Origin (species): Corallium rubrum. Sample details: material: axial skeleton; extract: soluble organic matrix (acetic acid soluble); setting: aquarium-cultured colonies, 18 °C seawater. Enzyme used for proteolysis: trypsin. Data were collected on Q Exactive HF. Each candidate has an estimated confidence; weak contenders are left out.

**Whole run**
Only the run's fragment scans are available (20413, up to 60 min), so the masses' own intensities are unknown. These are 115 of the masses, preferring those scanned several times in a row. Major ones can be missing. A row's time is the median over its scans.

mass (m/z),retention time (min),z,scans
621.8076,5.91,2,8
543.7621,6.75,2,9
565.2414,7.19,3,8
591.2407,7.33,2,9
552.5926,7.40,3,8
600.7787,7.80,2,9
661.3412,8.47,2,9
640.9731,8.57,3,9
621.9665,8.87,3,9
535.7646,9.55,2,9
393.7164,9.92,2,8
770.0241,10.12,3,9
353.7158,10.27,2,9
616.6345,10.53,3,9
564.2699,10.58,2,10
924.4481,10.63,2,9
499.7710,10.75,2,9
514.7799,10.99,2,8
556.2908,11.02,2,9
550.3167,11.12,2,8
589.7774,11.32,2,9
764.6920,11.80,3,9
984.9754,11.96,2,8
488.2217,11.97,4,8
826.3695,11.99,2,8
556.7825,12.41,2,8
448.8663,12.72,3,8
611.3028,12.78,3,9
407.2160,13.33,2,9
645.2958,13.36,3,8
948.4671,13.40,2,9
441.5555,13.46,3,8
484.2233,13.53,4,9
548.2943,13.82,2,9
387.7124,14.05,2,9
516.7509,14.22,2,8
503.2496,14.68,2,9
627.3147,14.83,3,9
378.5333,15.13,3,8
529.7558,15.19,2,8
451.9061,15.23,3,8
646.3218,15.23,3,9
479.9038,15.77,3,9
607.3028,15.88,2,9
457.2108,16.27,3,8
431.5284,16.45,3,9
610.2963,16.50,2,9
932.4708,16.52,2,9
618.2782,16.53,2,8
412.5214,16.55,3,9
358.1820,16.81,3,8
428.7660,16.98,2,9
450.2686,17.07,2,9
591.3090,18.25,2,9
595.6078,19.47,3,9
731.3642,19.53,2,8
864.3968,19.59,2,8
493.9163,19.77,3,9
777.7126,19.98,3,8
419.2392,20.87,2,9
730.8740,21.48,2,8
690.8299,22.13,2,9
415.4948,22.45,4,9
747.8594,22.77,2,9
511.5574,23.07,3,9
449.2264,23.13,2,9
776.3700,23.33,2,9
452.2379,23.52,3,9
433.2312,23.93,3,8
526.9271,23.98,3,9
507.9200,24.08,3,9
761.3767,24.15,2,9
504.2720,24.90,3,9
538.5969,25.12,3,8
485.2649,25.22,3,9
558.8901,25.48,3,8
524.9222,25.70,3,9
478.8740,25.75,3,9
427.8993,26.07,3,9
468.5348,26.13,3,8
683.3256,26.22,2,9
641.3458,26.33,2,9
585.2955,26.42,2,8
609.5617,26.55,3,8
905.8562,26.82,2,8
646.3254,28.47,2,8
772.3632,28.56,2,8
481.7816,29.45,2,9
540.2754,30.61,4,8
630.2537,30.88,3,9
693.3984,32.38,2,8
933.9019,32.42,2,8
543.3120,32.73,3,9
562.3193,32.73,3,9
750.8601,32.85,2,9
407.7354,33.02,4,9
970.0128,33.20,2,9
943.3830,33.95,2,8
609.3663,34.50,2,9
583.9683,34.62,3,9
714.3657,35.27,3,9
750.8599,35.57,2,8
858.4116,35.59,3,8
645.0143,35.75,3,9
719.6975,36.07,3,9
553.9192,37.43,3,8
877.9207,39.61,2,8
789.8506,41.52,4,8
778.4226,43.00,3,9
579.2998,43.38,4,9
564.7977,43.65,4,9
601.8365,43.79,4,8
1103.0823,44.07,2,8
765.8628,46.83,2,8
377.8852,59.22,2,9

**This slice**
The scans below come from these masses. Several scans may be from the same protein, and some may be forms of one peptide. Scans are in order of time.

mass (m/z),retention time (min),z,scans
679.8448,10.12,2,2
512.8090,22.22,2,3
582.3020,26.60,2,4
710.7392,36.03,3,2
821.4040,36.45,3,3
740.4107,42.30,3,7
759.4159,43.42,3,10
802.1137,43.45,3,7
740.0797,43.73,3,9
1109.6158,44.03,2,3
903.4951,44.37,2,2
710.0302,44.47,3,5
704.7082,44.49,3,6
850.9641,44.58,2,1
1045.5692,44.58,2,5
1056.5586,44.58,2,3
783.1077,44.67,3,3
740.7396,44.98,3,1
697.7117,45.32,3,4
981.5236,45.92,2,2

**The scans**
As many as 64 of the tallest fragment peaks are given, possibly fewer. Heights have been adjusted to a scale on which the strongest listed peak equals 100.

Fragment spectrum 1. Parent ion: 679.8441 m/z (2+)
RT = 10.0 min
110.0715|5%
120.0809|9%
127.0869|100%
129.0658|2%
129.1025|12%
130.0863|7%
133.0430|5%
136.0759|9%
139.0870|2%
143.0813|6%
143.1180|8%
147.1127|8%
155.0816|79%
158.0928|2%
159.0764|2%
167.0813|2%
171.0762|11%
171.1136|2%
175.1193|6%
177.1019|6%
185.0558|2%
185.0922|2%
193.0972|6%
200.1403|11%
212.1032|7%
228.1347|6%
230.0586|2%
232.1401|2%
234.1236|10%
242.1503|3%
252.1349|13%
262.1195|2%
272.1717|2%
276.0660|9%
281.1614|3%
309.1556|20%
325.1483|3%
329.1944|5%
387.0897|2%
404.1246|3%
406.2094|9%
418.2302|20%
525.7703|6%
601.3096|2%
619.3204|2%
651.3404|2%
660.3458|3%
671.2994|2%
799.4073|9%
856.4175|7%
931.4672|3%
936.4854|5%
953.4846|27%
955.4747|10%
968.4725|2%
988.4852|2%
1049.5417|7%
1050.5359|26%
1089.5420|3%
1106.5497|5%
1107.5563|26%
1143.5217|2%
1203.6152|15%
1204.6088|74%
Proposed peptides:
1. GPPGPPAAASPFHR - very weak, 30%
Labelled peaks:
110.0715|5% imm H
120.0809|9% imm F
127.0869|100% a2
129.0658|2% ?
129.1025|12% ?
130.0863|7% ?
133.0430|5% ?
136.0759|9% ?
139.0870|2% ?
143.0813|6% int. AA
143.1180|8% ?
147.1127|8% ?
155.0816|79% b2
158.0928|2% y1-NH3
159.0764|2% int. AS
167.0813|2% int. SP-H2O
171.0762|11% ?
171.1136|2% ?
175.1193|6% y1
177.1019|6% ?
185.0558|2% ?
185.0922|2% int. SP
193.0972|6% ?
200.1403|11% ?
212.1032|7% ?
228.1347|6% ?
230.0586|2% ?
232.1401|2% ?
234.1236|10% b3-H2O
242.1503|3% ?
252.1349|13% b3
262.1195|2% ?
272.1717|2% ?
276.0660|9% ?
281.1614|3% a4
309.1556|20% b4
325.1483|3% ?
329.1944|5% ?
387.0897|2% ?
404.1246|3% ?
406.2094|9% b5
418.2302|20% ?
525.7703|6% y10(2+)
601.3096|2% ?
619.3204|2% ?
651.3404|2% y13(2+)
660.3458|3% ?
671.2994|2% ?
799.4073|9% ?
856.4175|7% ?
931.4672|3% ?
936.4854|5% y9-NH3
953.4846|27% y9
955.4747|10% ?
968.4725|2% ?
988.4852|2% ?
1049.5417|7% ?
1050.5359|26% y10
1089.5420|3% y11-H2O
1106.5497|5% ?
1107.5563|26% y11
1143.5217|2% ?
1203.6152|15% ?
1204.6088|74% y12

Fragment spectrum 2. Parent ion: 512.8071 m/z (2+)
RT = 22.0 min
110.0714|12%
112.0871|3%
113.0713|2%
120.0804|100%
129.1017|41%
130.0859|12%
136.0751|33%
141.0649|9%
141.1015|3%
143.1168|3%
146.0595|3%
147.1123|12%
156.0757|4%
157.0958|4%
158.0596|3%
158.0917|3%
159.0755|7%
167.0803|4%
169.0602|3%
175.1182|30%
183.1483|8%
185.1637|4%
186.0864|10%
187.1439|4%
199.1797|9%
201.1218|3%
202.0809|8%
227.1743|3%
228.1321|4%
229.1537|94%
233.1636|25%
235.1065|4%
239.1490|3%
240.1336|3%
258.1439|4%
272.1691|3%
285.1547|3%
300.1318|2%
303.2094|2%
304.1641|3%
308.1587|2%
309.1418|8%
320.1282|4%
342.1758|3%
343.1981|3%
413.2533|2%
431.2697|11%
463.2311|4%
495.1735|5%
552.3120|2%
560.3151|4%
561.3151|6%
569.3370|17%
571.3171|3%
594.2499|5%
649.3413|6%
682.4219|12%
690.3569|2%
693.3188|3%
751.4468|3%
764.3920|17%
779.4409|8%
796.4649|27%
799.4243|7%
Proposed peptides:
1. KVGQGVINPL - weak, 40%
Labelled peaks:
110.0714|12% ?
112.0871|3% ?
113.0713|2% ?
120.0804|100% ?
129.1017|41% ?
130.0859|12% ?
136.0751|33% ?
141.0649|9% ?
141.1015|3% ?
143.1168|3% ?
146.0595|3% ?
147.1123|12% ?
156.0757|4% ?
157.0958|4% ?
158.0596|3% ?
158.0917|3% ?
159.0755|7% ?
167.0803|4% ?
169.0602|3% ?
175.1182|30% ?
183.1483|8% ?
185.1637|4% ?
186.0864|10% ?
187.1439|4% ?
199.1797|9% ?
201.1218|3% ?
202.0809|8% ?
227.1743|3% ?
228.1321|4% ?
229.1537|94% y2
233.1636|25% ?
235.1065|4% ?
239.1490|3% ?
240.1336|3% ?
258.1439|4% ?
272.1691|3% ?
285.1547|3% int. VGQ
300.1318|2% ?
303.2094|2% ?
304.1641|3% ?
308.1587|2% ?
309.1418|8% ?
320.1282|4% ?
342.1758|3% int. VGQG
343.1981|3% y3
413.2533|2% b4
431.2697|11% ?
463.2311|4% ?
495.1735|5% ?
552.3120|2% b6-NH3
560.3151|4% ?
561.3151|6% ?
569.3370|17% b6
571.3171|3% ?
594.2499|5% ?
649.3413|6% ?
682.4219|12% b7
690.3569|2% ?
693.3188|3% ?
751.4468|3% ?
764.3920|17% ?
779.4409|8% b8-NH3
796.4649|27% b8
799.4243|7% ?

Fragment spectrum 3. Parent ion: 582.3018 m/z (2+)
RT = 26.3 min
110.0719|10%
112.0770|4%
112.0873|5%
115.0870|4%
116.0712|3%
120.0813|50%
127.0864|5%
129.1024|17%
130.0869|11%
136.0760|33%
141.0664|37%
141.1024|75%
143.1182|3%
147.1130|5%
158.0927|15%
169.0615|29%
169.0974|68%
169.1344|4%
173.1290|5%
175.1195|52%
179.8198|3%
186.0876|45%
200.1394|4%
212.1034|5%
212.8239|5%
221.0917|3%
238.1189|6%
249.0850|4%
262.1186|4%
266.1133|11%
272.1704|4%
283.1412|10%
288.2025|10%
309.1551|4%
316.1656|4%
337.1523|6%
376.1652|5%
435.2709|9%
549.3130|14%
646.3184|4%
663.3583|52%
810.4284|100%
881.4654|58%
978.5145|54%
Proposed peptides:
1. ANPAFNNFLR - very strong, 99%
Labelled peaks:
110.0719|10% ?
112.0770|4% ?
112.0873|5% imm R-NH3
115.0870|4% ?
116.0712|3% ?
120.0813|50% imm F
127.0864|5% ?
129.1024|17% ?
130.0869|11% ?
136.0760|33% ?
141.0664|37% ?
141.1024|75% int. PA-CO
143.1182|3% ?
147.1130|5% ?
158.0927|15% a2
169.0615|29% b2-NH3
169.0974|68% int. PA
169.1344|4% ?
173.1290|5% ?
175.1195|52% y1
179.8198|3% ?
186.0876|45% b2
200.1394|4% ?
212.1034|5% int. NP
212.8239|5% ?
221.0917|3% ?
238.1189|6% ?
249.0850|4% ?
262.1186|4% int. FN
266.1133|11% b3-NH3
272.1704|4% ?
283.1412|10% b3
288.2025|10% y2
309.1551|4% ?
316.1656|4% int. PAF
337.1523|6% b4-NH3
376.1652|5% int. FNN
435.2709|9% y3
549.3130|14% y4
646.3184|4% ?
663.3583|52% y5
810.4284|100% y6
881.4654|58% y7
978.5145|54% y8

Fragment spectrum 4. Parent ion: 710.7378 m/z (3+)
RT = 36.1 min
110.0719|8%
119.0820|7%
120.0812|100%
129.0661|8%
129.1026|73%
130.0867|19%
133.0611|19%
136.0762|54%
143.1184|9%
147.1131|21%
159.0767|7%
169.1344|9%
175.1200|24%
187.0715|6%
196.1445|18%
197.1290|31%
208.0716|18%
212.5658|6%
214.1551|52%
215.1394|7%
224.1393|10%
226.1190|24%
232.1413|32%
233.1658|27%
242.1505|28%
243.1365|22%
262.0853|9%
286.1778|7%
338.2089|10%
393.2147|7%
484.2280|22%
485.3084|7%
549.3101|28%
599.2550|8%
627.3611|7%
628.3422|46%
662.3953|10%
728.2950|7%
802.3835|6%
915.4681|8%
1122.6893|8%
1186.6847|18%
Proposed peptides:
1. QLLEAFNKPSGLAVLGVM[Oxidation]VK - strong, 90%
Labelled peaks:
110.0719|8% ?
119.0820|7% ?
120.0812|100% imm F
129.0661|8% ?
129.1026|73% y1-H2O
130.0867|19% y1-NH3
133.0611|19% ?
136.0762|54% ?
143.1184|9% ?
147.1131|21% y1
159.0767|7% ?
169.1344|9% ?
175.1200|24% ?
187.0715|6% ?
196.1445|18% ?
197.1290|31% ?
208.0716|18% ?
212.5658|6% ?
214.1551|52% a2
215.1394|7% ?
224.1393|10% b2-H2O
226.1190|24% ?
232.1413|32% ?
233.1658|27% ?
242.1505|28% b2
243.1365|22% ?
262.0853|9% ?
286.1778|7% ?
338.2089|10% b3-NH3
393.2147|7% y3
484.2280|22% ?
485.3084|7% y5-CH4SO
549.3101|28% y5
599.2550|8% ?
627.3611|7% ?
628.3422|46% ?
662.3953|10% y6
728.2950|7% ?
802.3835|6% ?
915.4681|8% ?
1122.6893|8% y12-CH4SO
1186.6847|18% y12

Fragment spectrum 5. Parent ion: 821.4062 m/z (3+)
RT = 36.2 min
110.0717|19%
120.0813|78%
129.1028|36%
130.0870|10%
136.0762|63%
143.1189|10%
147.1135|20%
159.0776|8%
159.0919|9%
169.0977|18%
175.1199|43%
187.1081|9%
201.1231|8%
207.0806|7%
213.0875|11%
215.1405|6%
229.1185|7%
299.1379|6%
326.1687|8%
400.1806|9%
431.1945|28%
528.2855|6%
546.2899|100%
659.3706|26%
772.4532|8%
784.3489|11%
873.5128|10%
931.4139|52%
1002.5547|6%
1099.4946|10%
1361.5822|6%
Proposed peptides:
1. M[Oxidation]AGQVH[Oxidation]QFPAFDVETLLPSNTK - very weak, 35%
Labelled peaks:
110.0717|19% imm H
120.0813|78% imm F
129.1028|36% y1-H2O
130.0870|10% y1-NH3
136.0762|63% ?
143.1189|10% ?
147.1135|20% y1
159.0776|8% ?
159.0919|9% ?
169.0977|18% int. PA
175.1199|43% ?
187.1081|9% ?
201.1231|8% int. VE-CO
207.0806|7% ?
213.0875|11% ?
215.1405|6% int. TL
229.1185|7% int. VE
299.1379|6% int. PSN
326.1687|8% ?
400.1806|9% ?
431.1945|28% int. PAFD
528.2855|6% y5-H2O
546.2899|100% y5
659.3706|26% y6
772.4532|8% y7
784.3489|11% b7
873.5128|10% y8
931.4139|52% b8
1002.5547|6% y9
1099.4946|10% b10
1361.5822|6% b12

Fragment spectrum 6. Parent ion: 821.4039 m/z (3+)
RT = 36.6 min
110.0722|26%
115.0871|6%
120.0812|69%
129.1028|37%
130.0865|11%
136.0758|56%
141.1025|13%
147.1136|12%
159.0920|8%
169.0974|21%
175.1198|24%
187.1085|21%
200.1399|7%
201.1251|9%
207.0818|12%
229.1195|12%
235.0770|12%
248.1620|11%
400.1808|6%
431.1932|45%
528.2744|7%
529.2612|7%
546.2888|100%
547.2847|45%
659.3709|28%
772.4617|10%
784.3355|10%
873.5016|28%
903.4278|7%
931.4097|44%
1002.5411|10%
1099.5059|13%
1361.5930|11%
Proposed peptides:
1. M[Dioxidation]AGQVHQFPAFDVETLLPSNTK - strong, 85%
Labelled peaks:
110.0722|26% imm H
115.0871|6% ?
120.0812|69% imm F
129.1028|37% y1-H2O
130.0865|11% y1-NH3
136.0758|56% ?
141.1025|13% int. PA-CO
147.1136|12% y1
159.0920|8% ?
169.0974|21% int. PA
175.1198|24% ?
187.1085|21% ?
200.1399|7% ?
201.1251|9% int. VE-CO
207.0818|12% a2
229.1195|12% int. VE
235.0770|12% b2
248.1620|11% y2
400.1808|6% int. PSNT
431.1932|45% int. PAFD
528.2744|7% y5-H2O
529.2612|7% y5-NH3
546.2888|100% y5
547.2847|45% ?
659.3709|28% y6
772.4617|10% y7
784.3355|10% b7
873.5016|28% y8
903.4278|7% ?
931.4097|44% b8
1002.5411|10% y9
1099.5059|13% b10
1361.5930|11% b12

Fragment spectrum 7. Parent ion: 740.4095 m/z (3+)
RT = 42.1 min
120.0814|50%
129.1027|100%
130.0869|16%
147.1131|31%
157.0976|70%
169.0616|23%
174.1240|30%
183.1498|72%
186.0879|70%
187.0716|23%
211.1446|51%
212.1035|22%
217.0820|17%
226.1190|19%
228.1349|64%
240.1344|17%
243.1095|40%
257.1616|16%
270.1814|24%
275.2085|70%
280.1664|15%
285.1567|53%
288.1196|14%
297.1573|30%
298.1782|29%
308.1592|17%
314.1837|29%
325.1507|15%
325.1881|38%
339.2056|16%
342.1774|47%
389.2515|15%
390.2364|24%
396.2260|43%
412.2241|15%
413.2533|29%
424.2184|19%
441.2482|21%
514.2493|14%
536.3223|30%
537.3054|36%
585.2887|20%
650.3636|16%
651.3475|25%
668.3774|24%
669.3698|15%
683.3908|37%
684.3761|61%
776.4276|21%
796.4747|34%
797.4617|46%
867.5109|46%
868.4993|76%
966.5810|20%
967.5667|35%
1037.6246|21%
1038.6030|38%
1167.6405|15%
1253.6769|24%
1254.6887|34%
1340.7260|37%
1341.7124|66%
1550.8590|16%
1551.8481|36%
Proposed peptides:
1. VGQGVINPLSSEAVALFFN[Deamidated]KK - strong, 95%
Labelled peaks:
120.0814|50% imm F
129.1027|100% a2
130.0869|16% y1-NH3
147.1131|31% y1
157.0976|70% b2
169.0616|23% ?
174.1240|30% ?
183.1498|72% int. PL-CO
186.0879|70% int. GQ
187.0716|23% ?
211.1446|51% int. PL
212.1035|22% int. NP
217.0820|17% int. SE
226.1190|19% ?
228.1349|64% int. IN
240.1344|17% ?
243.1095|40% int. GQG
257.1616|16% a3
270.1814|24% int. GVI
275.2085|70% y2
280.1664|15% int. PLS-H2O
285.1567|53% b3
288.1196|14% int. SEA
297.1573|30% ?
298.1782|29% int. PLS
308.1592|17% ?
314.1837|29% a4
325.1507|15% b4-NH3
325.1881|38% int. INP
339.2056|16% ?
342.1774|47% b4
389.2515|15% ?
390.2364|24% y3
396.2260|43% ?
412.2241|15% int. NPLS
413.2533|29% a5
424.2184|19% b5-NH3
441.2482|21% b5
514.2493|14% int. PLSSE
536.3223|30% b6-H2O
537.3054|36% y4
585.2887|20% int. PLSSEA
650.3636|16% b7-H2O
651.3475|25% b7-NH3
668.3774|24% b7
669.3698|15% ?
683.3908|37% ?
684.3761|61% y5
776.4276|21% y14(2+)
796.4747|34% ?
797.4617|46% y6
867.5109|46% ?
868.4993|76% y7
966.5810|20% ?
967.5667|35% y8
1037.6246|21% ?
1038.6030|38% y9
1167.6405|15% y10
1253.6769|24% ?
1254.6887|34% y11
1340.7260|37% ?
1341.7124|66% y12
1550.8590|16% ?
1551.8481|36% y14

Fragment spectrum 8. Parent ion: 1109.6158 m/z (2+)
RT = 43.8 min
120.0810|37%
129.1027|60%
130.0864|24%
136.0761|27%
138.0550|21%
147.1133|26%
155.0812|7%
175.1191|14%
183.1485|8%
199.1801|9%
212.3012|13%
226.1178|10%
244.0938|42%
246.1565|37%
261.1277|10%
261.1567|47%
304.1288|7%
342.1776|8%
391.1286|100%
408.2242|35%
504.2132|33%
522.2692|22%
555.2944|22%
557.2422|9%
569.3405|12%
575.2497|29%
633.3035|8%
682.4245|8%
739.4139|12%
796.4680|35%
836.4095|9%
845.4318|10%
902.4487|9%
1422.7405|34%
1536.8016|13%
Proposed peptides:
1. KVGQGVINPLSSEAVALFFNK - strong, 90%
Labelled peaks:
120.0810|37% imm F
129.1027|60% y1-H2O
130.0864|24% y1-NH3
136.0761|27% ?
138.0550|21% ?
147.1133|26% y1
155.0812|7% ?
175.1191|14% ?
183.1485|8% ?
199.1801|9% ?
212.3012|13% ?
226.1178|10% ?
244.0938|42% ?
246.1565|37% ?
261.1277|10% ?
261.1567|47% y2
304.1288|7% ?
342.1776|8% int. VGQG
391.1286|100% ?
408.2242|35% y3
504.2132|33% ?
522.2692|22% int. LFFN
555.2944|22% y4
557.2422|9% ?
569.3405|12% b6
575.2497|29% ?
633.3035|8% ?
682.4245|8% b7
739.4139|12% y6
796.4680|35% b8
836.4095|9% ?
845.4318|10% ?
902.4487|9% ?
1422.7405|34% ?
1536.8016|13% y14

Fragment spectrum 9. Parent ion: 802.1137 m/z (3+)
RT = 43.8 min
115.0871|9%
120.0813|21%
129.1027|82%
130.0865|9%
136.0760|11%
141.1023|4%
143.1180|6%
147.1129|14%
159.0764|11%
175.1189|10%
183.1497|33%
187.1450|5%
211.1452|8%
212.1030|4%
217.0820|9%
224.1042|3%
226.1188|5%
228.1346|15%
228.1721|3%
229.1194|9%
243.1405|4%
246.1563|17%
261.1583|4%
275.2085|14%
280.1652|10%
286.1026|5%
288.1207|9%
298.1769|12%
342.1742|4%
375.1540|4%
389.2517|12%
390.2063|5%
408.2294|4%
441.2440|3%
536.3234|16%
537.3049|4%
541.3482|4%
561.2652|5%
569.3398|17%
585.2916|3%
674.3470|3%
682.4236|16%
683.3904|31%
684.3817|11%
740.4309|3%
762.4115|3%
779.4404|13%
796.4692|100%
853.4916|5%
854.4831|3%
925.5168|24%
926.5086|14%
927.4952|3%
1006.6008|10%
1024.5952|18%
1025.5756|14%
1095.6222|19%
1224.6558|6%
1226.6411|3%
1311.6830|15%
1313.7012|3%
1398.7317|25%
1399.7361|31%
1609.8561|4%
Proposed peptides: none found

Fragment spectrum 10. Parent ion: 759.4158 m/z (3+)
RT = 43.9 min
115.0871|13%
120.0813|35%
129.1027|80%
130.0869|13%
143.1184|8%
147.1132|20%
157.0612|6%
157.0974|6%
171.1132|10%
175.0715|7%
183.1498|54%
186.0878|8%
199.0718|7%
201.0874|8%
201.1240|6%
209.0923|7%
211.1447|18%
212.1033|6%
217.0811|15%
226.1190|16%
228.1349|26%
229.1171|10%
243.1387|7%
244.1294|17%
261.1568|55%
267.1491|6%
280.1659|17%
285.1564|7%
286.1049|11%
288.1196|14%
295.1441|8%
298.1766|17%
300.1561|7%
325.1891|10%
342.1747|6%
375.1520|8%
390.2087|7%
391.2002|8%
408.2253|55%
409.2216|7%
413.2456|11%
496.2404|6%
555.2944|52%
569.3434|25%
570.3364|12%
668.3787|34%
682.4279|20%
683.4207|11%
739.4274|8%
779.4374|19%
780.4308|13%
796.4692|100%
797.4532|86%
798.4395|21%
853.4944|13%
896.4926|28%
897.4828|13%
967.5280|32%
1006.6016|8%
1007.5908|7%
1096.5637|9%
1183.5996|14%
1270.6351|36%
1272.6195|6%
Proposed peptides: not identified

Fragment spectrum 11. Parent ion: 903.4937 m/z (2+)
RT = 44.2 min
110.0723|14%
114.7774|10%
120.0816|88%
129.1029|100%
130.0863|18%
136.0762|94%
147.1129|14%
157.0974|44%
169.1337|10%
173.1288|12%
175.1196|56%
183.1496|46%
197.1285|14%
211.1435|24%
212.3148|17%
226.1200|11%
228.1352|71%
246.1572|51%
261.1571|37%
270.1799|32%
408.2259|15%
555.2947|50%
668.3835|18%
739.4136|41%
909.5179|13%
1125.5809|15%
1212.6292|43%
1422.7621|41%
Compared with scan 8, the neutral mass is about 412.24 Da lighter. Shared peaks include that scan's y1, y2, y3, y4 and y6. Moved by the same mass: scan 8's b6 to 157.0974 (b2 here), b7 to 270.1799 (b3 here).
Proposed peptides:
1. GVINPLSSEAVALFFNK - very strong, 99%
Labelled peaks:
110.0723|14% ?
114.7774|10% ?
120.0816|88% imm F
129.1029|100% a2
130.0863|18% y1-NH3
136.0762|94% ?
147.1129|14% y1
157.0974|44% b2
169.1337|10% ?
173.1288|12% ?
175.1196|56% ?
183.1496|46% int. PL-CO
197.1285|14% ?
211.1435|24% int. PL
212.3148|17% ?
226.1200|11% ?
228.1352|71% int. IN
246.1572|51% ?
261.1571|37% y2
270.1799|32% b3
408.2259|15% y3
555.2947|50% y4
668.3835|18% y5
739.4136|41% y6
909.5179|13% y8
1125.5809|15% y10
1212.6292|43% y11
1422.7621|41% y13

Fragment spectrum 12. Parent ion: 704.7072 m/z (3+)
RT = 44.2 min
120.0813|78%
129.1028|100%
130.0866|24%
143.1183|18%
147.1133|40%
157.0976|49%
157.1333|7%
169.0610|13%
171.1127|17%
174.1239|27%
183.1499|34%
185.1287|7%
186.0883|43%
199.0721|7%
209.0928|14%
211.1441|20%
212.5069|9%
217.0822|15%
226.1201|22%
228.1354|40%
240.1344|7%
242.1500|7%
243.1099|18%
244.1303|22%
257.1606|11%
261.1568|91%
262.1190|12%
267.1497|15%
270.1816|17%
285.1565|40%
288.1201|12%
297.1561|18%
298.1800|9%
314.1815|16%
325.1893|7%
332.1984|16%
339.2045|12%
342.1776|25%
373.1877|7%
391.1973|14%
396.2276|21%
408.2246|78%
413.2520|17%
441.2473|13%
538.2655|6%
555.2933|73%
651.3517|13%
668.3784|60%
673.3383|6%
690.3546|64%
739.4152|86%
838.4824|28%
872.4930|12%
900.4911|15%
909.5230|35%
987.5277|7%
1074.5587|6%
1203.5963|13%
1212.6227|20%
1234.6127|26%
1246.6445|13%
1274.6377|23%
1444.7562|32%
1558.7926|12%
Proposed peptides: not identified

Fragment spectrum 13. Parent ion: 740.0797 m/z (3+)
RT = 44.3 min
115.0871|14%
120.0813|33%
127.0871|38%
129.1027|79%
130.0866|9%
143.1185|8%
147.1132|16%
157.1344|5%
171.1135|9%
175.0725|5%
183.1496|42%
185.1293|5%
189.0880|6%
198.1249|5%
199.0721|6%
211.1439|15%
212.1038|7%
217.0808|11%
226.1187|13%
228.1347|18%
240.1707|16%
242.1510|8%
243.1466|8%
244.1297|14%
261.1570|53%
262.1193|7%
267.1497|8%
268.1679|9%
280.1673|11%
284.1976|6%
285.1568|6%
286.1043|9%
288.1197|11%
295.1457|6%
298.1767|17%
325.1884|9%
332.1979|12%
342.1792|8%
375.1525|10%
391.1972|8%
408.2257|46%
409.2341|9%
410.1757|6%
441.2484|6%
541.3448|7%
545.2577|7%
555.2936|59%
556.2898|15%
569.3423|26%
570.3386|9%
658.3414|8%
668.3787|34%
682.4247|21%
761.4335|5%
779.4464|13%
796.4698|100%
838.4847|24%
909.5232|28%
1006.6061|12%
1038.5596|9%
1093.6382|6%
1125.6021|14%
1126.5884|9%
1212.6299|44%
The same neutral mass as scan 8, at another charge and at about the same time. The peaks in common include scan 8's b6, b7, b8, y1, y2, y3 and y4.
Proposed peptides:
1. KVGQGVINPLSSEAVALFFNK - very strong, 99%
Labelled peaks:
115.0871|14% ?
120.0813|33% imm F
127.0871|38% ?
129.1027|79% y1-H2O
130.0866|9% y1-NH3
143.1185|8% int. AV-CO
147.1132|16% y1
157.1344|5% int. AL-CO
171.1135|9% int. AV
175.0725|5% int. SS
183.1496|42% ?
185.1293|5% int. AL
189.0880|6% int. SE-CO
198.1249|5% b4-H2O(2+)
199.0721|6% int. SE-H2O
211.1439|15% b2-NH3
212.1038|7% int. NP
217.0808|11% int. SE
226.1187|13% ?
228.1347|18% int. IN
240.1707|16% ?
242.1510|8% int. AVA
243.1466|8% y2-H2O
244.1297|14% y2-NH3
261.1570|53% y2
262.1193|7% int. FN
267.1497|8% int. FF-CO
268.1679|9% b3-NH3
280.1673|11% int. PLS-H2O
284.1976|6% int. VAL
285.1568|6% int. VGQ
286.1043|9% ?
288.1197|11% int. SEA
295.1457|6% int. FF
298.1767|17% int. PLS
325.1884|9% int. INP
332.1979|12% int. ALF
342.1792|8% int. VGQG
375.1525|10% int. SSEA
391.1972|8% y3-NH3
408.2257|46% y3
409.2341|9% ?
410.1757|6% ?
441.2484|6% ?
541.3448|7% a6
545.2577|7% ?
555.2936|59% y4
556.2898|15% ?
569.3423|26% b6
570.3386|9% ?
658.3414|8% ?
668.3787|34% y5
682.4247|21% b7
761.4335|5% ?
779.4464|13% b8-NH3
796.4698|100% b8
838.4847|24% y7
909.5232|28% y8
1006.6061|12% b10
1038.5596|9% y9
1093.6382|6% b11
1125.6021|14% y10
1126.5884|9% ?
1212.6299|44% y11

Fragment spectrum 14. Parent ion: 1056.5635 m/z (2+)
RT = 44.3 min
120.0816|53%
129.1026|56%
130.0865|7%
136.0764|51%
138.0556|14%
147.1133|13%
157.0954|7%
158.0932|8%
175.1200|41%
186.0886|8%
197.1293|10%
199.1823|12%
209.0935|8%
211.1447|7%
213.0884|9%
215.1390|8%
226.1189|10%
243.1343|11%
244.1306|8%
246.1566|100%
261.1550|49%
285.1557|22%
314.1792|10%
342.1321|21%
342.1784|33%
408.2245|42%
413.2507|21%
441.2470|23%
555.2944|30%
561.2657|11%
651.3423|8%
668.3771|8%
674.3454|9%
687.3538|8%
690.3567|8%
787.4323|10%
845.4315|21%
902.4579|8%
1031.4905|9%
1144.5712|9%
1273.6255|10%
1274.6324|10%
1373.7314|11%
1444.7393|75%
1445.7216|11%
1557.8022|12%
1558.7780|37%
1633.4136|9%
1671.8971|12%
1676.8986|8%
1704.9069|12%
Relative to scan 8, the neutral mass is about 106.10 Da lighter. The peaks in common include scan 8's y1, y2, y3 and y4.
Proposed peptides:
1. VGQGVINPLSSEAVALFFNK with a sodium ion in place of a proton (+21.982 Da) (unlocalised) - strong, 90%
Labelled peaks:
120.0816|53% imm F
129.1026|56% a2
130.0865|7% y1-NH3
136.0764|51% ?
138.0556|14% ?
147.1133|13% y1
157.0954|7% b2
158.0932|8% int. GQ-CO
175.1200|41% ?
186.0886|8% int. GQ
197.1293|10% ?
199.1823|12% ?
209.0935|8% ?
211.1447|7% int. PL
213.0884|9% ?
215.1390|8% ?
226.1189|10% ?
243.1343|11% ?
244.1306|8% y2-NH3
246.1566|100% ?
261.1550|49% y2
285.1557|22% b3
314.1792|10% ?
342.1321|21% ?
342.1784|33% b4
408.2245|42% y3
413.2507|21% a5
441.2470|23% b5
555.2944|30% y4
561.2657|11% ?
651.3423|8% b7-NH3
668.3771|8% b7
674.3454|9% y12(2+)
687.3538|8% ?
690.3567|8% ?
787.4323|10% ?
845.4315|21% ?
902.4579|8% ?
1031.4905|9% ?
1144.5712|9% ?
1273.6255|10% ?
1274.6324|10% b13
1373.7314|11% ?
1444.7393|75% b15
1445.7216|11% ?
1557.8022|12% b16
1558.7780|37% y14
1633.4136|9% ?
1671.8971|12% y15
1676.8986|8% a17
1704.9069|12% b17

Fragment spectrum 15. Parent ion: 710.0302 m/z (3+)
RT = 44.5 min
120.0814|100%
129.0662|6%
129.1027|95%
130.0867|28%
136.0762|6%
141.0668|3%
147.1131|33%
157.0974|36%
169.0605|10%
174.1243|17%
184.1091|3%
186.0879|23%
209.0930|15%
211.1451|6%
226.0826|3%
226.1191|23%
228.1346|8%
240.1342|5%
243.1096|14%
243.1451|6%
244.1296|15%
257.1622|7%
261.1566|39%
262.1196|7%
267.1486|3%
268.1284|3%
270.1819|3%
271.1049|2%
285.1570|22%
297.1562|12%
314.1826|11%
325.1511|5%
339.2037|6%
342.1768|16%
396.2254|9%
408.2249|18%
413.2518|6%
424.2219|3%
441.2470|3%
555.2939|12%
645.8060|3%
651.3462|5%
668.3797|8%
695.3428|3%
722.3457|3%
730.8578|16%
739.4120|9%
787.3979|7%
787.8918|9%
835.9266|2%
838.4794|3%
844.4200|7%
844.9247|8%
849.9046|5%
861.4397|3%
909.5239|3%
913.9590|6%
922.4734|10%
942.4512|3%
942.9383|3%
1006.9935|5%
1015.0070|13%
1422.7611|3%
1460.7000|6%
Against scan 14, this peptide measures about 15.96 Da heavier. Shared peaks include scan 14's b3, b4, b5, b7, y1, y2, y3 and y4. Moved by the same mass: scan 14's b15 to 1460.7000.
Proposed peptides:
1. VGQGVINPLSSEAVALFFNK, carrying a calcium ion in place of two protons (+37.947 Da) at an undetermined site - strong, 90%
Labelled peaks:
120.0814|100% imm F
129.0662|6% ?
129.1027|95% a2
130.0867|28% y1-NH3
136.0762|6% ?
141.0668|3% ?
147.1131|33% y1
157.0974|36% b2
169.0605|10% ?
174.1243|17% ?
184.1091|3% ?
186.0879|23% int. GQ
209.0930|15% ?
211.1451|6% int. PL
226.0826|3% ?
226.1191|23% ?
228.1346|8% int. IN
240.1342|5% ?
243.1096|14% int. GQG
243.1451|6% y2-H2O
244.1296|15% y2-NH3
257.1622|7% a3
261.1566|39% y2
262.1196|7% int. FN
267.1486|3% b3-H2O
268.1284|3% b3-NH3
270.1819|3% int. GVI
271.1049|2% ?
285.1570|22% b3
297.1562|12% ?
314.1826|11% a4
325.1511|5% b4-NH3
339.2037|6% ?
342.1768|16% b4
396.2254|9% ?
408.2249|18% y3
413.2518|6% a5
424.2219|3% b5-NH3
441.2470|3% b5
555.2939|12% y4
645.8060|3% ?
651.3462|5% b7-NH3
668.3797|8% b7
695.3428|3% ?
722.3457|3% y13-NH3(2+)
730.8578|16% y13(2+)
739.4120|9% y6
787.3979|7% ?
787.8918|9% y14(2+)
835.9266|2% ?
838.4794|3% y7
844.4200|7% y15(2+)
844.9247|8% y15(2+) isotope
849.9046|5% ?
861.4397|3% ?
909.5239|3% y8
913.9590|6% y17-NH3(2+)
922.4734|10% y17(2+)
942.4512|3% ?
942.9383|3% ?
1006.9935|5% ?
1015.0070|13% y19(2+)
1422.7611|3% ?
1460.7000|6% b15

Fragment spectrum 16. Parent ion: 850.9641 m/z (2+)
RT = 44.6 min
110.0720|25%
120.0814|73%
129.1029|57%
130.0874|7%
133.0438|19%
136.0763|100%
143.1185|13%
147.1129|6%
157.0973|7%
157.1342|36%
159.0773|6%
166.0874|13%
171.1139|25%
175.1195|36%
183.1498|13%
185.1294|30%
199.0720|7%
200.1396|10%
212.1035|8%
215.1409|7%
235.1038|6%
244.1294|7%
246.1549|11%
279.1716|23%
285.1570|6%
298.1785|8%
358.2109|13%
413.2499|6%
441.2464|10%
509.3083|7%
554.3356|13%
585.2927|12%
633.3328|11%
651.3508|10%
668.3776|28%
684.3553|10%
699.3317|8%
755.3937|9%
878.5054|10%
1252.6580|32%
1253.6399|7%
Against scan 14, the neutral mass is about 411.20 Da lighter. Shared peaks include that scan's b2, b3, b5 and b7.
Proposed peptides:
1. VGQGVINPLSSEAVALF - very strong, 99%
Labelled peaks:
110.0720|25% ?
120.0814|73% imm F
129.1029|57% a2
130.0874|7% ?
133.0438|19% ?
136.0763|100% ?
143.1185|13% ?
147.1129|6% ?
157.0973|7% b2
157.1342|36% ?
159.0773|6% ?
166.0874|13% y1
171.1139|25% ?
175.1195|36% ?
183.1498|13% ?
185.1294|30% ?
199.0720|7% ?
200.1396|10% ?
212.1035|8% ?
215.1409|7% ?
235.1038|6% ?
244.1294|7% ?
246.1549|11% ?
279.1716|23% y2
285.1570|6% b3
298.1785|8% int. PLS
358.2109|13% ?
413.2499|6% a5
441.2464|10% b5
509.3083|7% ?
554.3356|13% b6
585.2927|12% int. PLSSEA
633.3328|11% ?
651.3508|10% b7-NH3
668.3776|28% b7
684.3553|10% ?
699.3317|8% ?
755.3937|9% ?
878.5054|10% b9
1252.6580|32% b13
1253.6399|7% ?

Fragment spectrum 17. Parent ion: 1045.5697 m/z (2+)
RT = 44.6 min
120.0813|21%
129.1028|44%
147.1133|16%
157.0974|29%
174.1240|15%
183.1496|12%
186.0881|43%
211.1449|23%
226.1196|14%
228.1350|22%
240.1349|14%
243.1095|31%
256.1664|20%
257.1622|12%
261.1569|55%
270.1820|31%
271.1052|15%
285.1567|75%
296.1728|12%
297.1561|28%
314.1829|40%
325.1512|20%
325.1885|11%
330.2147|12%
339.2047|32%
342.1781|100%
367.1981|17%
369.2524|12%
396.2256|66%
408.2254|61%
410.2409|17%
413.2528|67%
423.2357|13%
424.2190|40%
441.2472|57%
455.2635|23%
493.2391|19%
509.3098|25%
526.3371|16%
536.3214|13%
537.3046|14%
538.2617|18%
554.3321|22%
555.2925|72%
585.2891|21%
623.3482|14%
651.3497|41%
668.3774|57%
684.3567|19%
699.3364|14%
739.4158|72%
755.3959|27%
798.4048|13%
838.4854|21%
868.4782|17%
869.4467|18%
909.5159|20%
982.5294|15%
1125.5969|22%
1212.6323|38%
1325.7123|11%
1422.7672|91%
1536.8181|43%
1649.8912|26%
Compared with scan 14, this peptide measures about 21.99 Da lighter. The peaks in common include scan 14's b3, b4, b5, b7, y1, y2, y3 and y4. Moved by the same mass: scan 14's b15 to 1422.7672, y14 to 1536.8181, y15 to 1649.8912.
Proposed peptides:
1. VGQGVINPLSSEAVALFFNK - very strong, 99%
Labelled peaks:
120.0813|21% imm F
129.1028|44% a2
147.1133|16% y1
157.0974|29% b2
174.1240|15% ?
183.1496|12% int. PL-CO
186.0881|43% int. GQ
211.1449|23% int. PL
226.1196|14% ?
228.1350|22% int. IN
240.1349|14% ?
243.1095|31% int. GQG
256.1664|20% ?
257.1622|12% a3
261.1569|55% y2
270.1820|31% int. GVI
271.1052|15% ?
285.1567|75% b3
296.1728|12% ?
297.1561|28% ?
314.1829|40% a4
325.1512|20% b4-NH3
325.1885|11% int. INP
330.2147|12% ?
339.2047|32% ?
342.1781|100% b4
367.1981|17% ?
369.2524|12% ?
396.2256|66% ?
408.2254|61% y3
410.2409|17% ?
413.2528|67% a5
423.2357|13% b5-H2O
424.2190|40% b5-NH3
441.2472|57% b5
455.2635|23% ?
493.2391|19% ?
509.3098|25% ?
526.3371|16% a6
536.3214|13% b6-H2O
537.3046|14% b6-NH3
538.2617|18% ?
554.3321|22% b6
555.2925|72% y4
585.2891|21% int. PLSSEA
623.3482|14% ?
651.3497|41% b7-NH3
668.3774|57% b7
684.3567|19% ?
699.3364|14% ?
739.4158|72% y6
755.3959|27% ?
798.4048|13% ?
838.4854|21% y7
868.4782|17% ?
869.4467|18% ?
909.5159|20% y8
982.5294|15% ?
1125.5969|22% y10
1212.6323|38% y11
1325.7123|11% y12
1422.7672|91% b15
1536.8181|43% y14
1649.8912|26% y15

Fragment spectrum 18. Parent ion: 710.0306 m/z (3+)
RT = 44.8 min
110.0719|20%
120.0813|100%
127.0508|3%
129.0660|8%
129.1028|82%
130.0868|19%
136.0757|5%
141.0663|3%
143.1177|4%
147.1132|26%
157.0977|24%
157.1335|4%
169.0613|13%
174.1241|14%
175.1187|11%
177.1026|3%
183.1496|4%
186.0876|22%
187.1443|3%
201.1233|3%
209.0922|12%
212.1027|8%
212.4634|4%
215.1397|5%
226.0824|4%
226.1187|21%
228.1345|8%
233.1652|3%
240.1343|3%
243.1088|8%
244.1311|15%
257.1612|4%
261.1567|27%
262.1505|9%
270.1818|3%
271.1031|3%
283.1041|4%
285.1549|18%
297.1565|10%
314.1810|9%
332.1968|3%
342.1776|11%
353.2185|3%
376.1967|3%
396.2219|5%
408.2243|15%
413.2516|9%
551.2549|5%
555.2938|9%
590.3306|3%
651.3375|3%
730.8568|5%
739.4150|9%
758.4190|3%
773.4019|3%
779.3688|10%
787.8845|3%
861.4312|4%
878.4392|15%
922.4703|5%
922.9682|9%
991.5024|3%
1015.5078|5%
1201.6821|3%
Same precursor as scan 15 and at about the same time. Recurring here: scan 15's y1, y2, y3, y4, y6, y13(2+), y14(2+) and y17(2+).
Proposed peptides:
1. VGQGVINPLSSEAVALFFNK + a calcium ion in place of two protons (+37.947 Da) (site open) - strong, 90%
Labelled peaks:
110.0719|20% ?
120.0813|100% imm F
127.0508|3% ?
129.0660|8% ?
129.1028|82% a2
130.0868|19% y1-NH3
136.0757|5% ?
141.0663|3% ?
143.1177|4% ?
147.1132|26% y1
157.0977|24% b2
157.1335|4% ?
169.0613|13% ?
174.1241|14% ?
175.1187|11% ?
177.1026|3% ?
183.1496|4% ?
186.0876|22% int. GQ
187.1443|3% ?
201.1233|3% int. LS
209.0922|12% ?
212.1027|8% int. NP
212.4634|4% ?
215.1397|5% ?
226.0824|4% ?
226.1187|21% ?
228.1345|8% int. IN
233.1652|3% ?
240.1343|3% ?
243.1088|8% int. GQG
244.1311|15% y2-NH3
257.1612|4% a3
261.1567|27% y2
262.1505|9% ?
270.1818|3% int. GVI
271.1031|3% ?
283.1041|4% ?
285.1549|18% b3
297.1565|10% ?
314.1810|9% a4
332.1968|3% int. ALF
342.1776|11% b4
353.2185|3% ?
376.1967|3% ?
396.2219|5% ?
408.2243|15% y3
413.2516|9% ?
551.2549|5% ?
555.2938|9% y4
590.3306|3% ?
651.3375|3% ?
730.8568|5% y13(2+)
739.4150|9% y6
758.4190|3% ?
773.4019|3% ?
779.3688|10% y14-NH3(2+)
787.8845|3% y14(2+)
861.4312|4% ?
878.4392|15% ?
922.4703|5% y17(2+)
922.9682|9% y17(2+) isotope
991.5024|3% ?
1015.5078|5% ?
1201.6821|3% ?

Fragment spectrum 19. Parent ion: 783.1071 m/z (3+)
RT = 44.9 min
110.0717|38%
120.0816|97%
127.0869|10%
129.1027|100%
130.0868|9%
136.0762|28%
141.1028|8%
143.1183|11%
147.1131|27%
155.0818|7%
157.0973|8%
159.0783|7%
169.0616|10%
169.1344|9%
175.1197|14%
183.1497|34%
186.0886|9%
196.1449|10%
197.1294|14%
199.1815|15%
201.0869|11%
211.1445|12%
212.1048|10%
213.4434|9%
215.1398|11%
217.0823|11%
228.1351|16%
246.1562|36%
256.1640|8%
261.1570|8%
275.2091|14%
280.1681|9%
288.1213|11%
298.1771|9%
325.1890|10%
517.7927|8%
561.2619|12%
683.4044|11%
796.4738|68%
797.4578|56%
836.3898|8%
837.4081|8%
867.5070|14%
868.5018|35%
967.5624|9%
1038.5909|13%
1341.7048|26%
Relative to scan 7, this peptide measures about 128.09 Da heavier. The peaks in common include scan 7's y1, y2, y6, y7, y8, y9 and y12. Moved by the same mass: scan 7's b7 to 796.4738 (b8 here).
Proposed peptides:
1. KVGQGVINPLSSEAVALFFN[Deamidated]KK - strong, 85%
Labelled peaks:
110.0717|38% ?
120.0816|97% imm F
127.0869|10% ?
129.1027|100% y1-H2O
130.0868|9% y1-NH3
136.0762|28% ?
141.1028|8% ?
143.1183|11% ?
147.1131|27% y1
155.0818|7% ?
157.0973|8% ?
159.0783|7% ?
169.0616|10% ?
169.1344|9% ?
175.1197|14% ?
183.1497|34% ?
186.0886|9% ?
196.1449|10% ?
197.1294|14% ?
199.1815|15% ?
201.0869|11% ?
211.1445|12% b2-NH3
212.1048|10% ?
213.4434|9% ?
215.1398|11% ?
217.0823|11% ?
228.1351|16% ?
246.1562|36% ?
256.1640|8% ?
261.1570|8% ?
275.2091|14% y2
280.1681|9% int. PLS-H2O
288.1213|11% int. SEA
298.1771|9% int. PLS
325.1890|10% int. INP
517.7927|8% ?
561.2619|12% ?
683.4044|11% ?
796.4738|68% b8
797.4578|56% y6
836.3898|8% ?
837.4081|8% ?
867.5070|14% ?
868.5018|35% y7
967.5624|9% y8
1038.5909|13% y9
1341.7048|26% y12

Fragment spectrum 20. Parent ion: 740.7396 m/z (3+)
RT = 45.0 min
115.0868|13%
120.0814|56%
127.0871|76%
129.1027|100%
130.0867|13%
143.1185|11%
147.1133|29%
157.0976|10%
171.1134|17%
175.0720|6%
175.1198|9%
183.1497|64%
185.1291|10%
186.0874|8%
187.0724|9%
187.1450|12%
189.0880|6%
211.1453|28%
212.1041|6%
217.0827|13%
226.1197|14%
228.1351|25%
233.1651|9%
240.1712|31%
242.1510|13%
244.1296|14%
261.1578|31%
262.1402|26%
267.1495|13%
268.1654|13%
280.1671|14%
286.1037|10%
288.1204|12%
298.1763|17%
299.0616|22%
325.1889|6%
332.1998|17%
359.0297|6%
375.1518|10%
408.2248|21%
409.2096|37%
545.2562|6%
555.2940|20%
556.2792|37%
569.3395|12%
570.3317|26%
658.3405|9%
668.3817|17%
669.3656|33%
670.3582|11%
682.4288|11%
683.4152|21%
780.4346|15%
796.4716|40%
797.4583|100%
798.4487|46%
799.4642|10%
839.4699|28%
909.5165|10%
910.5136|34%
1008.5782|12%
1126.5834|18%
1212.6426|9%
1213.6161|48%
Proposed peptides:
1. KVGQGVINPLSSEAVALFFN[Deamidated]K picked at isotope +1 - moderate, 75%
2. KVGQGVIN[Deamidated]PLSSEAVALFFN[Deamidated]K - very weak, 10%
3. KVGQ[Deamidated]GVINPLSSEAVALFFN[Deamidated]K - very weak, 5%
Labelled peaks, assuming the first:
115.0868|13% ?
120.0814|56% imm F
127.0871|76% ?
129.1027|100% y1-H2O
130.0867|13% y1-NH3
143.1185|11% ?
147.1133|29% y1
157.0976|10% ?
171.1134|17% ?
175.0720|6% ?
175.1198|9% ?
183.1497|64% ?
185.1291|10% ?
186.0874|8% ?
187.0724|9% ?
187.1450|12% ?
189.0880|6% ?
211.1453|28% b2-NH3
212.1041|6% ?
217.0827|13% ?
226.1197|14% ?
228.1351|25% ?
233.1651|9% ?
240.1712|31% ?
242.1510|13% int. AVA
244.1296|14% y2-H2O
261.1578|31% ?
262.1402|26% y2
267.1495|13% ?
268.1654|13% b3-NH3
280.1671|14% int. PLS-H2O
286.1037|10% ?
288.1204|12% int. SEA
298.1763|17% int. PLS
299.0616|22% ?
325.1889|6% int. INP
332.1998|17% int. ALF
359.0297|6% ?
375.1518|10% int. SSEA
408.2248|21% ?
409.2096|37% y3
545.2562|6% ?
555.2940|20% ?
556.2792|37% y4
569.3395|12% b6
570.3317|26% ?
658.3405|9% ?
668.3817|17% ?
669.3656|33% y5
670.3582|11% ?
682.4288|11% b7
683.4152|21% ?
780.4346|15% ?
796.4716|40% b8
797.4583|100% ?
798.4487|46% ?
799.4642|10% ?
839.4699|28% y7
909.5165|10% ?
910.5136|34% y8
1008.5782|12% ?
1126.5834|18% y10
1212.6426|9% ?
1213.6161|48% y11

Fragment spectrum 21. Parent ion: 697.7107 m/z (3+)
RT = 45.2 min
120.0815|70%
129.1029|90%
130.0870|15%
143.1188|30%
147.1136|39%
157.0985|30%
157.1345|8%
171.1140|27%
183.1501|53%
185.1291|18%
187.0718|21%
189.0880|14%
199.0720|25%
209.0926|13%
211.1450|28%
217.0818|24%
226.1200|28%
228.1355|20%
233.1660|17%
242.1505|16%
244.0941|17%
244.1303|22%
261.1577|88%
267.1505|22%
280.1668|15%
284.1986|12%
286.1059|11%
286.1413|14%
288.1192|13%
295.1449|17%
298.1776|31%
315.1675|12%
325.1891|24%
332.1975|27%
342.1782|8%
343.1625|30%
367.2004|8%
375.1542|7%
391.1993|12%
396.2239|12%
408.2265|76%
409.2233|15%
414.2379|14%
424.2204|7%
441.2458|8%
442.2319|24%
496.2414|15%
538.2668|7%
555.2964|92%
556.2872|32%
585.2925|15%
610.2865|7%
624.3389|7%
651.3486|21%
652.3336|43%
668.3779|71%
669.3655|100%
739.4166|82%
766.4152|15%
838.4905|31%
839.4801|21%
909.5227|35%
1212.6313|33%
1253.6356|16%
Relative to scan 17, this peptide measures about 0.99 Da heavier. Shared peaks include scan 17's y1, y2, y3, y4, y6, y7, y8 and y11. Shifted by that mass: scan 17's b3 to 286.1413, b4 to 343.1625, b5 to 442.2319, b7 to 669.3655.
Proposed peptides:
1. VGQ[Deamidated]GVINPLSSEAVALFFNK - strong, 90%
2. VGQGVIN[Deamidated]PLSSEAVALFFNK - very weak, 5%
Positional isomers that this scan does not fully resolve.
Labelled peaks, assuming the first:
120.0815|70% imm F
129.1029|90% a2
130.0870|15% y1-NH3
143.1188|30% int. AV-CO
147.1136|39% y1
157.0985|30% b2
157.1345|8% int. AL-CO
171.1140|27% int. AV
183.1501|53% int. PL-CO
185.1291|18% int. AL
187.0718|21% int. GQ[Deamidated]
189.0880|14% int. SE-CO
199.0720|25% int. SE-H2O
209.0926|13% ?
211.1450|28% int. PL
217.0818|24% int. SE
226.1200|28% ?
228.1355|20% int. IN
233.1660|17% ?
242.1505|16% int. AVA
244.0941|17% int. GQ[Deamidated]G
244.1303|22% y2-NH3
261.1577|88% y2
267.1505|22% int. FF-CO
280.1668|15% int. PLS-H2O
284.1986|12% int. VAL
286.1059|11% ?
286.1413|14% b3
288.1192|13% int. SEA
295.1449|17% int. FF
298.1776|31% int. PLS
315.1675|12% a4
325.1891|24% int. INP
332.1975|27% int. ALF
342.1782|8% ?
343.1625|30% b4
367.2004|8% ?
375.1542|7% int. SSEA
391.1993|12% y3-NH3
396.2239|12% ?
408.2265|76% y3
409.2233|15% ?
414.2379|14% a5
424.2204|7% b5-H2O
441.2458|8% ?
442.2319|24% b5
496.2414|15% ?
538.2668|7% y4-NH3
555.2964|92% y4
556.2872|32% ?
585.2925|15% int. PLSSEA
610.2865|7% ?
624.3389|7% ?
651.3486|21% b7-H2O
652.3336|43% b7-NH3
668.3779|71% y5
669.3655|100% b7
739.4166|82% y6
766.4152|15% b8
838.4905|31% y7
839.4801|21% ?
909.5227|35% y8
1212.6313|33% y11
1253.6356|16% b13

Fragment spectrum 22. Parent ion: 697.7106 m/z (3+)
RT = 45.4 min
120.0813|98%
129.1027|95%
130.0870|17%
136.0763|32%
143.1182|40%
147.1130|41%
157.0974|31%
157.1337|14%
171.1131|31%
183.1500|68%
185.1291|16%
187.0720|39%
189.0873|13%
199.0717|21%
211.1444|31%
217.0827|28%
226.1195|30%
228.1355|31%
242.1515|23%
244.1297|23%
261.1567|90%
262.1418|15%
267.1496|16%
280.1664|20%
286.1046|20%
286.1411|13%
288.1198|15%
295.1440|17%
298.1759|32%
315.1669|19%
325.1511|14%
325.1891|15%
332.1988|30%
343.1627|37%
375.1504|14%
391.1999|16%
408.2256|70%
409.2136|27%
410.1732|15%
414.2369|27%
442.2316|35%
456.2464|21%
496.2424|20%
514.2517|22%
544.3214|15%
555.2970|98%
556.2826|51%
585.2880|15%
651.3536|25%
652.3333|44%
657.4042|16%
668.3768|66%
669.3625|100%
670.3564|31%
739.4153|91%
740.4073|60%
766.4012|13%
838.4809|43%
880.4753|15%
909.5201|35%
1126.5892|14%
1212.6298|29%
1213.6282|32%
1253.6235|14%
The same precursor as scan 21 and at about the same time. Shared peaks include that scan's y2, y3, y4, y5, y6, y7, y8 and y11.
Proposed peptides:
1. VGQ[Deamidated]GVINPLSSEAVALFFNK - very strong, 98%
Labelled peaks:
120.0813|98% imm F
129.1027|95% a2
130.0870|17% y1-NH3
136.0763|32% ?
143.1182|40% int. AV-CO
147.1130|41% y1
157.0974|31% b2
157.1337|14% int. AL-CO
171.1131|31% int. AV
183.1500|68% int. PL-CO
185.1291|16% int. AL
187.0720|39% int. GQ[Deamidated]
189.0873|13% int. SE-CO
199.0717|21% int. SE-H2O
211.1444|31% int. PL
217.0827|28% int. SE
226.1195|30% ?
228.1355|31% int. IN
242.1515|23% int. AVA
244.1297|23% y2-NH3
261.1567|90% y2
262.1418|15% ?
267.1496|16% int. FF-CO
280.1664|20% int. PLS-H2O
286.1046|20% ?
286.1411|13% b3
288.1198|15% int. SEA
295.1440|17% int. FF
298.1759|32% int. PLS
315.1669|19% a4
325.1511|14% b4-H2O
325.1891|15% int. INP
332.1988|30% int. ALF
343.1627|37% b4
375.1504|14% int. SSEA
391.1999|16% y3-NH3
408.2256|70% y3
409.2136|27% ?
410.1732|15% ?
414.2369|27% a5
442.2316|35% b5
456.2464|21% ?
496.2424|20% ?
514.2517|22% int. PLSSE
544.3214|15% ?
555.2970|98% y4
556.2826|51% ?
585.2880|15% int. PLSSEA
651.3536|25% b7-H2O
652.3333|44% b7-NH3
657.4042|16% ?
668.3768|66% y5
669.3625|100% b7
670.3564|31% ?
739.4153|91% y6
740.4073|60% ?
766.4012|13% ?
838.4809|43% y7
880.4753|15% ?
909.5201|35% y8
1126.5892|14% ?
1212.6298|29% y11
1213.6282|32% y11 isotope
1253.6235|14% ?

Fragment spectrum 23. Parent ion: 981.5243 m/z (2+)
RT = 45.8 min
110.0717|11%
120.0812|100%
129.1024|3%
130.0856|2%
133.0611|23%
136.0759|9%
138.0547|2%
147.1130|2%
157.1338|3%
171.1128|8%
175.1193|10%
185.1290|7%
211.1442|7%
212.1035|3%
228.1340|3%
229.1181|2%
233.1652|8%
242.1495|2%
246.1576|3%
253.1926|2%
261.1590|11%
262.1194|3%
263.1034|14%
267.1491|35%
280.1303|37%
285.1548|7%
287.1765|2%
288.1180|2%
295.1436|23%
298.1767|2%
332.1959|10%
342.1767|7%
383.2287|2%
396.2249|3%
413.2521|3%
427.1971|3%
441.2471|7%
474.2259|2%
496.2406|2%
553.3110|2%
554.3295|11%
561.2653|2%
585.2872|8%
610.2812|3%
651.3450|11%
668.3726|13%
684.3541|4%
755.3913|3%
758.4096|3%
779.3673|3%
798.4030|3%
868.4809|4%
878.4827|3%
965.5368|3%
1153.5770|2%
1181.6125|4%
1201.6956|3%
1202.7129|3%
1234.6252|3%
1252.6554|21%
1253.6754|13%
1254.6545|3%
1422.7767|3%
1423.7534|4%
Relative to scan 17, the neutral mass is about 128.09 Da lighter. The peaks in common include that scan's b3, b4, b5, b6, b7 and b15. Shifted by that mass: scan 17's y2 to 133.0611 (y1 here), y3 to 280.1303 (y2 here), y4 to 427.1971 (y3 here).
Proposed peptides:
1. VGQGVINPLSSEAVALFFN - very strong, 99%
Labelled peaks:
110.0717|11% ?
120.0812|100% imm F
129.1024|3% a2
130.0856|2% ?
133.0611|23% y1
136.0759|9% ?
138.0547|2% ?
147.1130|2% ?
157.1338|3% int. AL-CO
171.1128|8% int. AV
175.1193|10% ?
185.1290|7% int. AL
211.1442|7% int. PL
212.1035|3% int. NP
228.1340|3% int. IN
229.1181|2% ?
233.1652|8% int. LF-CO
242.1495|2% int. AVA
246.1576|3% ?
253.1926|2% ?
261.1590|11% int. LF
262.1194|3% y2-H2O
263.1034|14% y2-NH3
267.1491|35% b3-H2O
280.1303|37% y2
285.1548|7% b3
287.1765|2% ?
288.1180|2% int. SEA
295.1436|23% int. FF
298.1767|2% int. PLS
332.1959|10% int. ALF
342.1767|7% b4
383.2287|2% ?
396.2249|3% ?
413.2521|3% a5
427.1971|3% y3
441.2471|7% b5
474.2259|2% ?
496.2406|2% ?
553.3110|2% ?
554.3295|11% b6
561.2653|2% ?
585.2872|8% int. PLSSEA
610.2812|3% ?
651.3450|11% b7-NH3
668.3726|13% b7
684.3541|4% ?
755.3913|3% ?
758.4096|3% ?
779.3673|3% ?
798.4030|3% ?
868.4809|4% ?
878.4827|3% ?
965.5368|3% b10
1153.5770|2% ?
1181.6125|4% b12
1201.6956|3% ?
1202.7129|3% ?
1234.6252|3% b13-H2O
1252.6554|21% b13
1253.6754|13% ?
1254.6545|3% ?
1422.7767|3% b15
1423.7534|4% ?

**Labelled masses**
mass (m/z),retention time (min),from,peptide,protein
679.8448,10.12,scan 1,GPPGPPAAASPFHR (only a guess),"ITIH4 of Bos taurus, a contaminant, if the peptide is right"
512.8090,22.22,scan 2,KVGQGVINPL (only a guess),"Scleritin (I1VRM5), if the peptide is right"
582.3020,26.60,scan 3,ANPAFNNFLR,CA4
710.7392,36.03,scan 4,QLLEAFNKPSGLAVLGVM[Oxidation]VK,CA4
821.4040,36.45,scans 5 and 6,M[Dioxidation]AGQVHQFPAFDVETLLPSNTK,CA4
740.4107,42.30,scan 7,VGQGVINPLSSEAVALFFN[Deamidated]KK,Scleritin (I1VRM5)
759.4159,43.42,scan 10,unlabelled,-
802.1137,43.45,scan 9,unlabelled,-
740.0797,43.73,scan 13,KVGQGVINPLSSEAVALFFNK,Scleritin (I1VRM5)
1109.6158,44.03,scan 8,KVGQGVINPLSSEAVALFFNK,Scleritin (I1VRM5)
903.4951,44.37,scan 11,GVINPLSSEAVALFFNK,Scleritin (I1VRM5)
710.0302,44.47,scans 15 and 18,"VGQGVINPLSSEAVALFFNK, carrying a calcium ion in place of two protons (+37.947 Da) at an undetermined site",Scleritin (I1VRM5)
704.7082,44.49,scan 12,unlabelled,-
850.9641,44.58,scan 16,VGQGVINPLSSEAVALF,Scleritin (I1VRM5)
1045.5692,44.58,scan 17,VGQGVINPLSSEAVALFFNK,Scleritin (I1VRM5)
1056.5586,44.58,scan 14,VGQGVINPLSSEAVALFFNK with a sodium ion in place of a proton (+21.982 Da) (unlocalised),Scleritin (I1VRM5)
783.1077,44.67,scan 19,KVGQGVINPLSSEAVALFFN[Deamidated]KK,Scleritin (I1VRM5)
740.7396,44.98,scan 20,KVGQGVINPLSSEAVALFFN[Deamidated]K picked at isotope +1 (modification uncertain),Scleritin (I1VRM5)
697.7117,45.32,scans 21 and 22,VGQ[Deamidated]GVINPLSSEAVALFFNK,Scleritin (I1VRM5)
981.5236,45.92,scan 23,VGQGVINPLSSEAVALFFN,Scleritin (I1VRM5)

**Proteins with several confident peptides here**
- Scans 3, 4 and 6: 3 peptides of carbonic anhydrase (CA4, A0A1B0Y987, Corallium rubrum). These scans cover residues 151-170, 174-183 and 190-211 of its 284 residues. Scan 5 may belong here too.
- Scans 7, 8, 11, 13, 14, 15, 16, 17, 18, 19, 20, 21, 22 and 23: 7 peptides of Scleritin (I1VRM5, Corallium rubrum). These scans cover residues 36-57 of its 155 residues. Scan 2 may belong here too.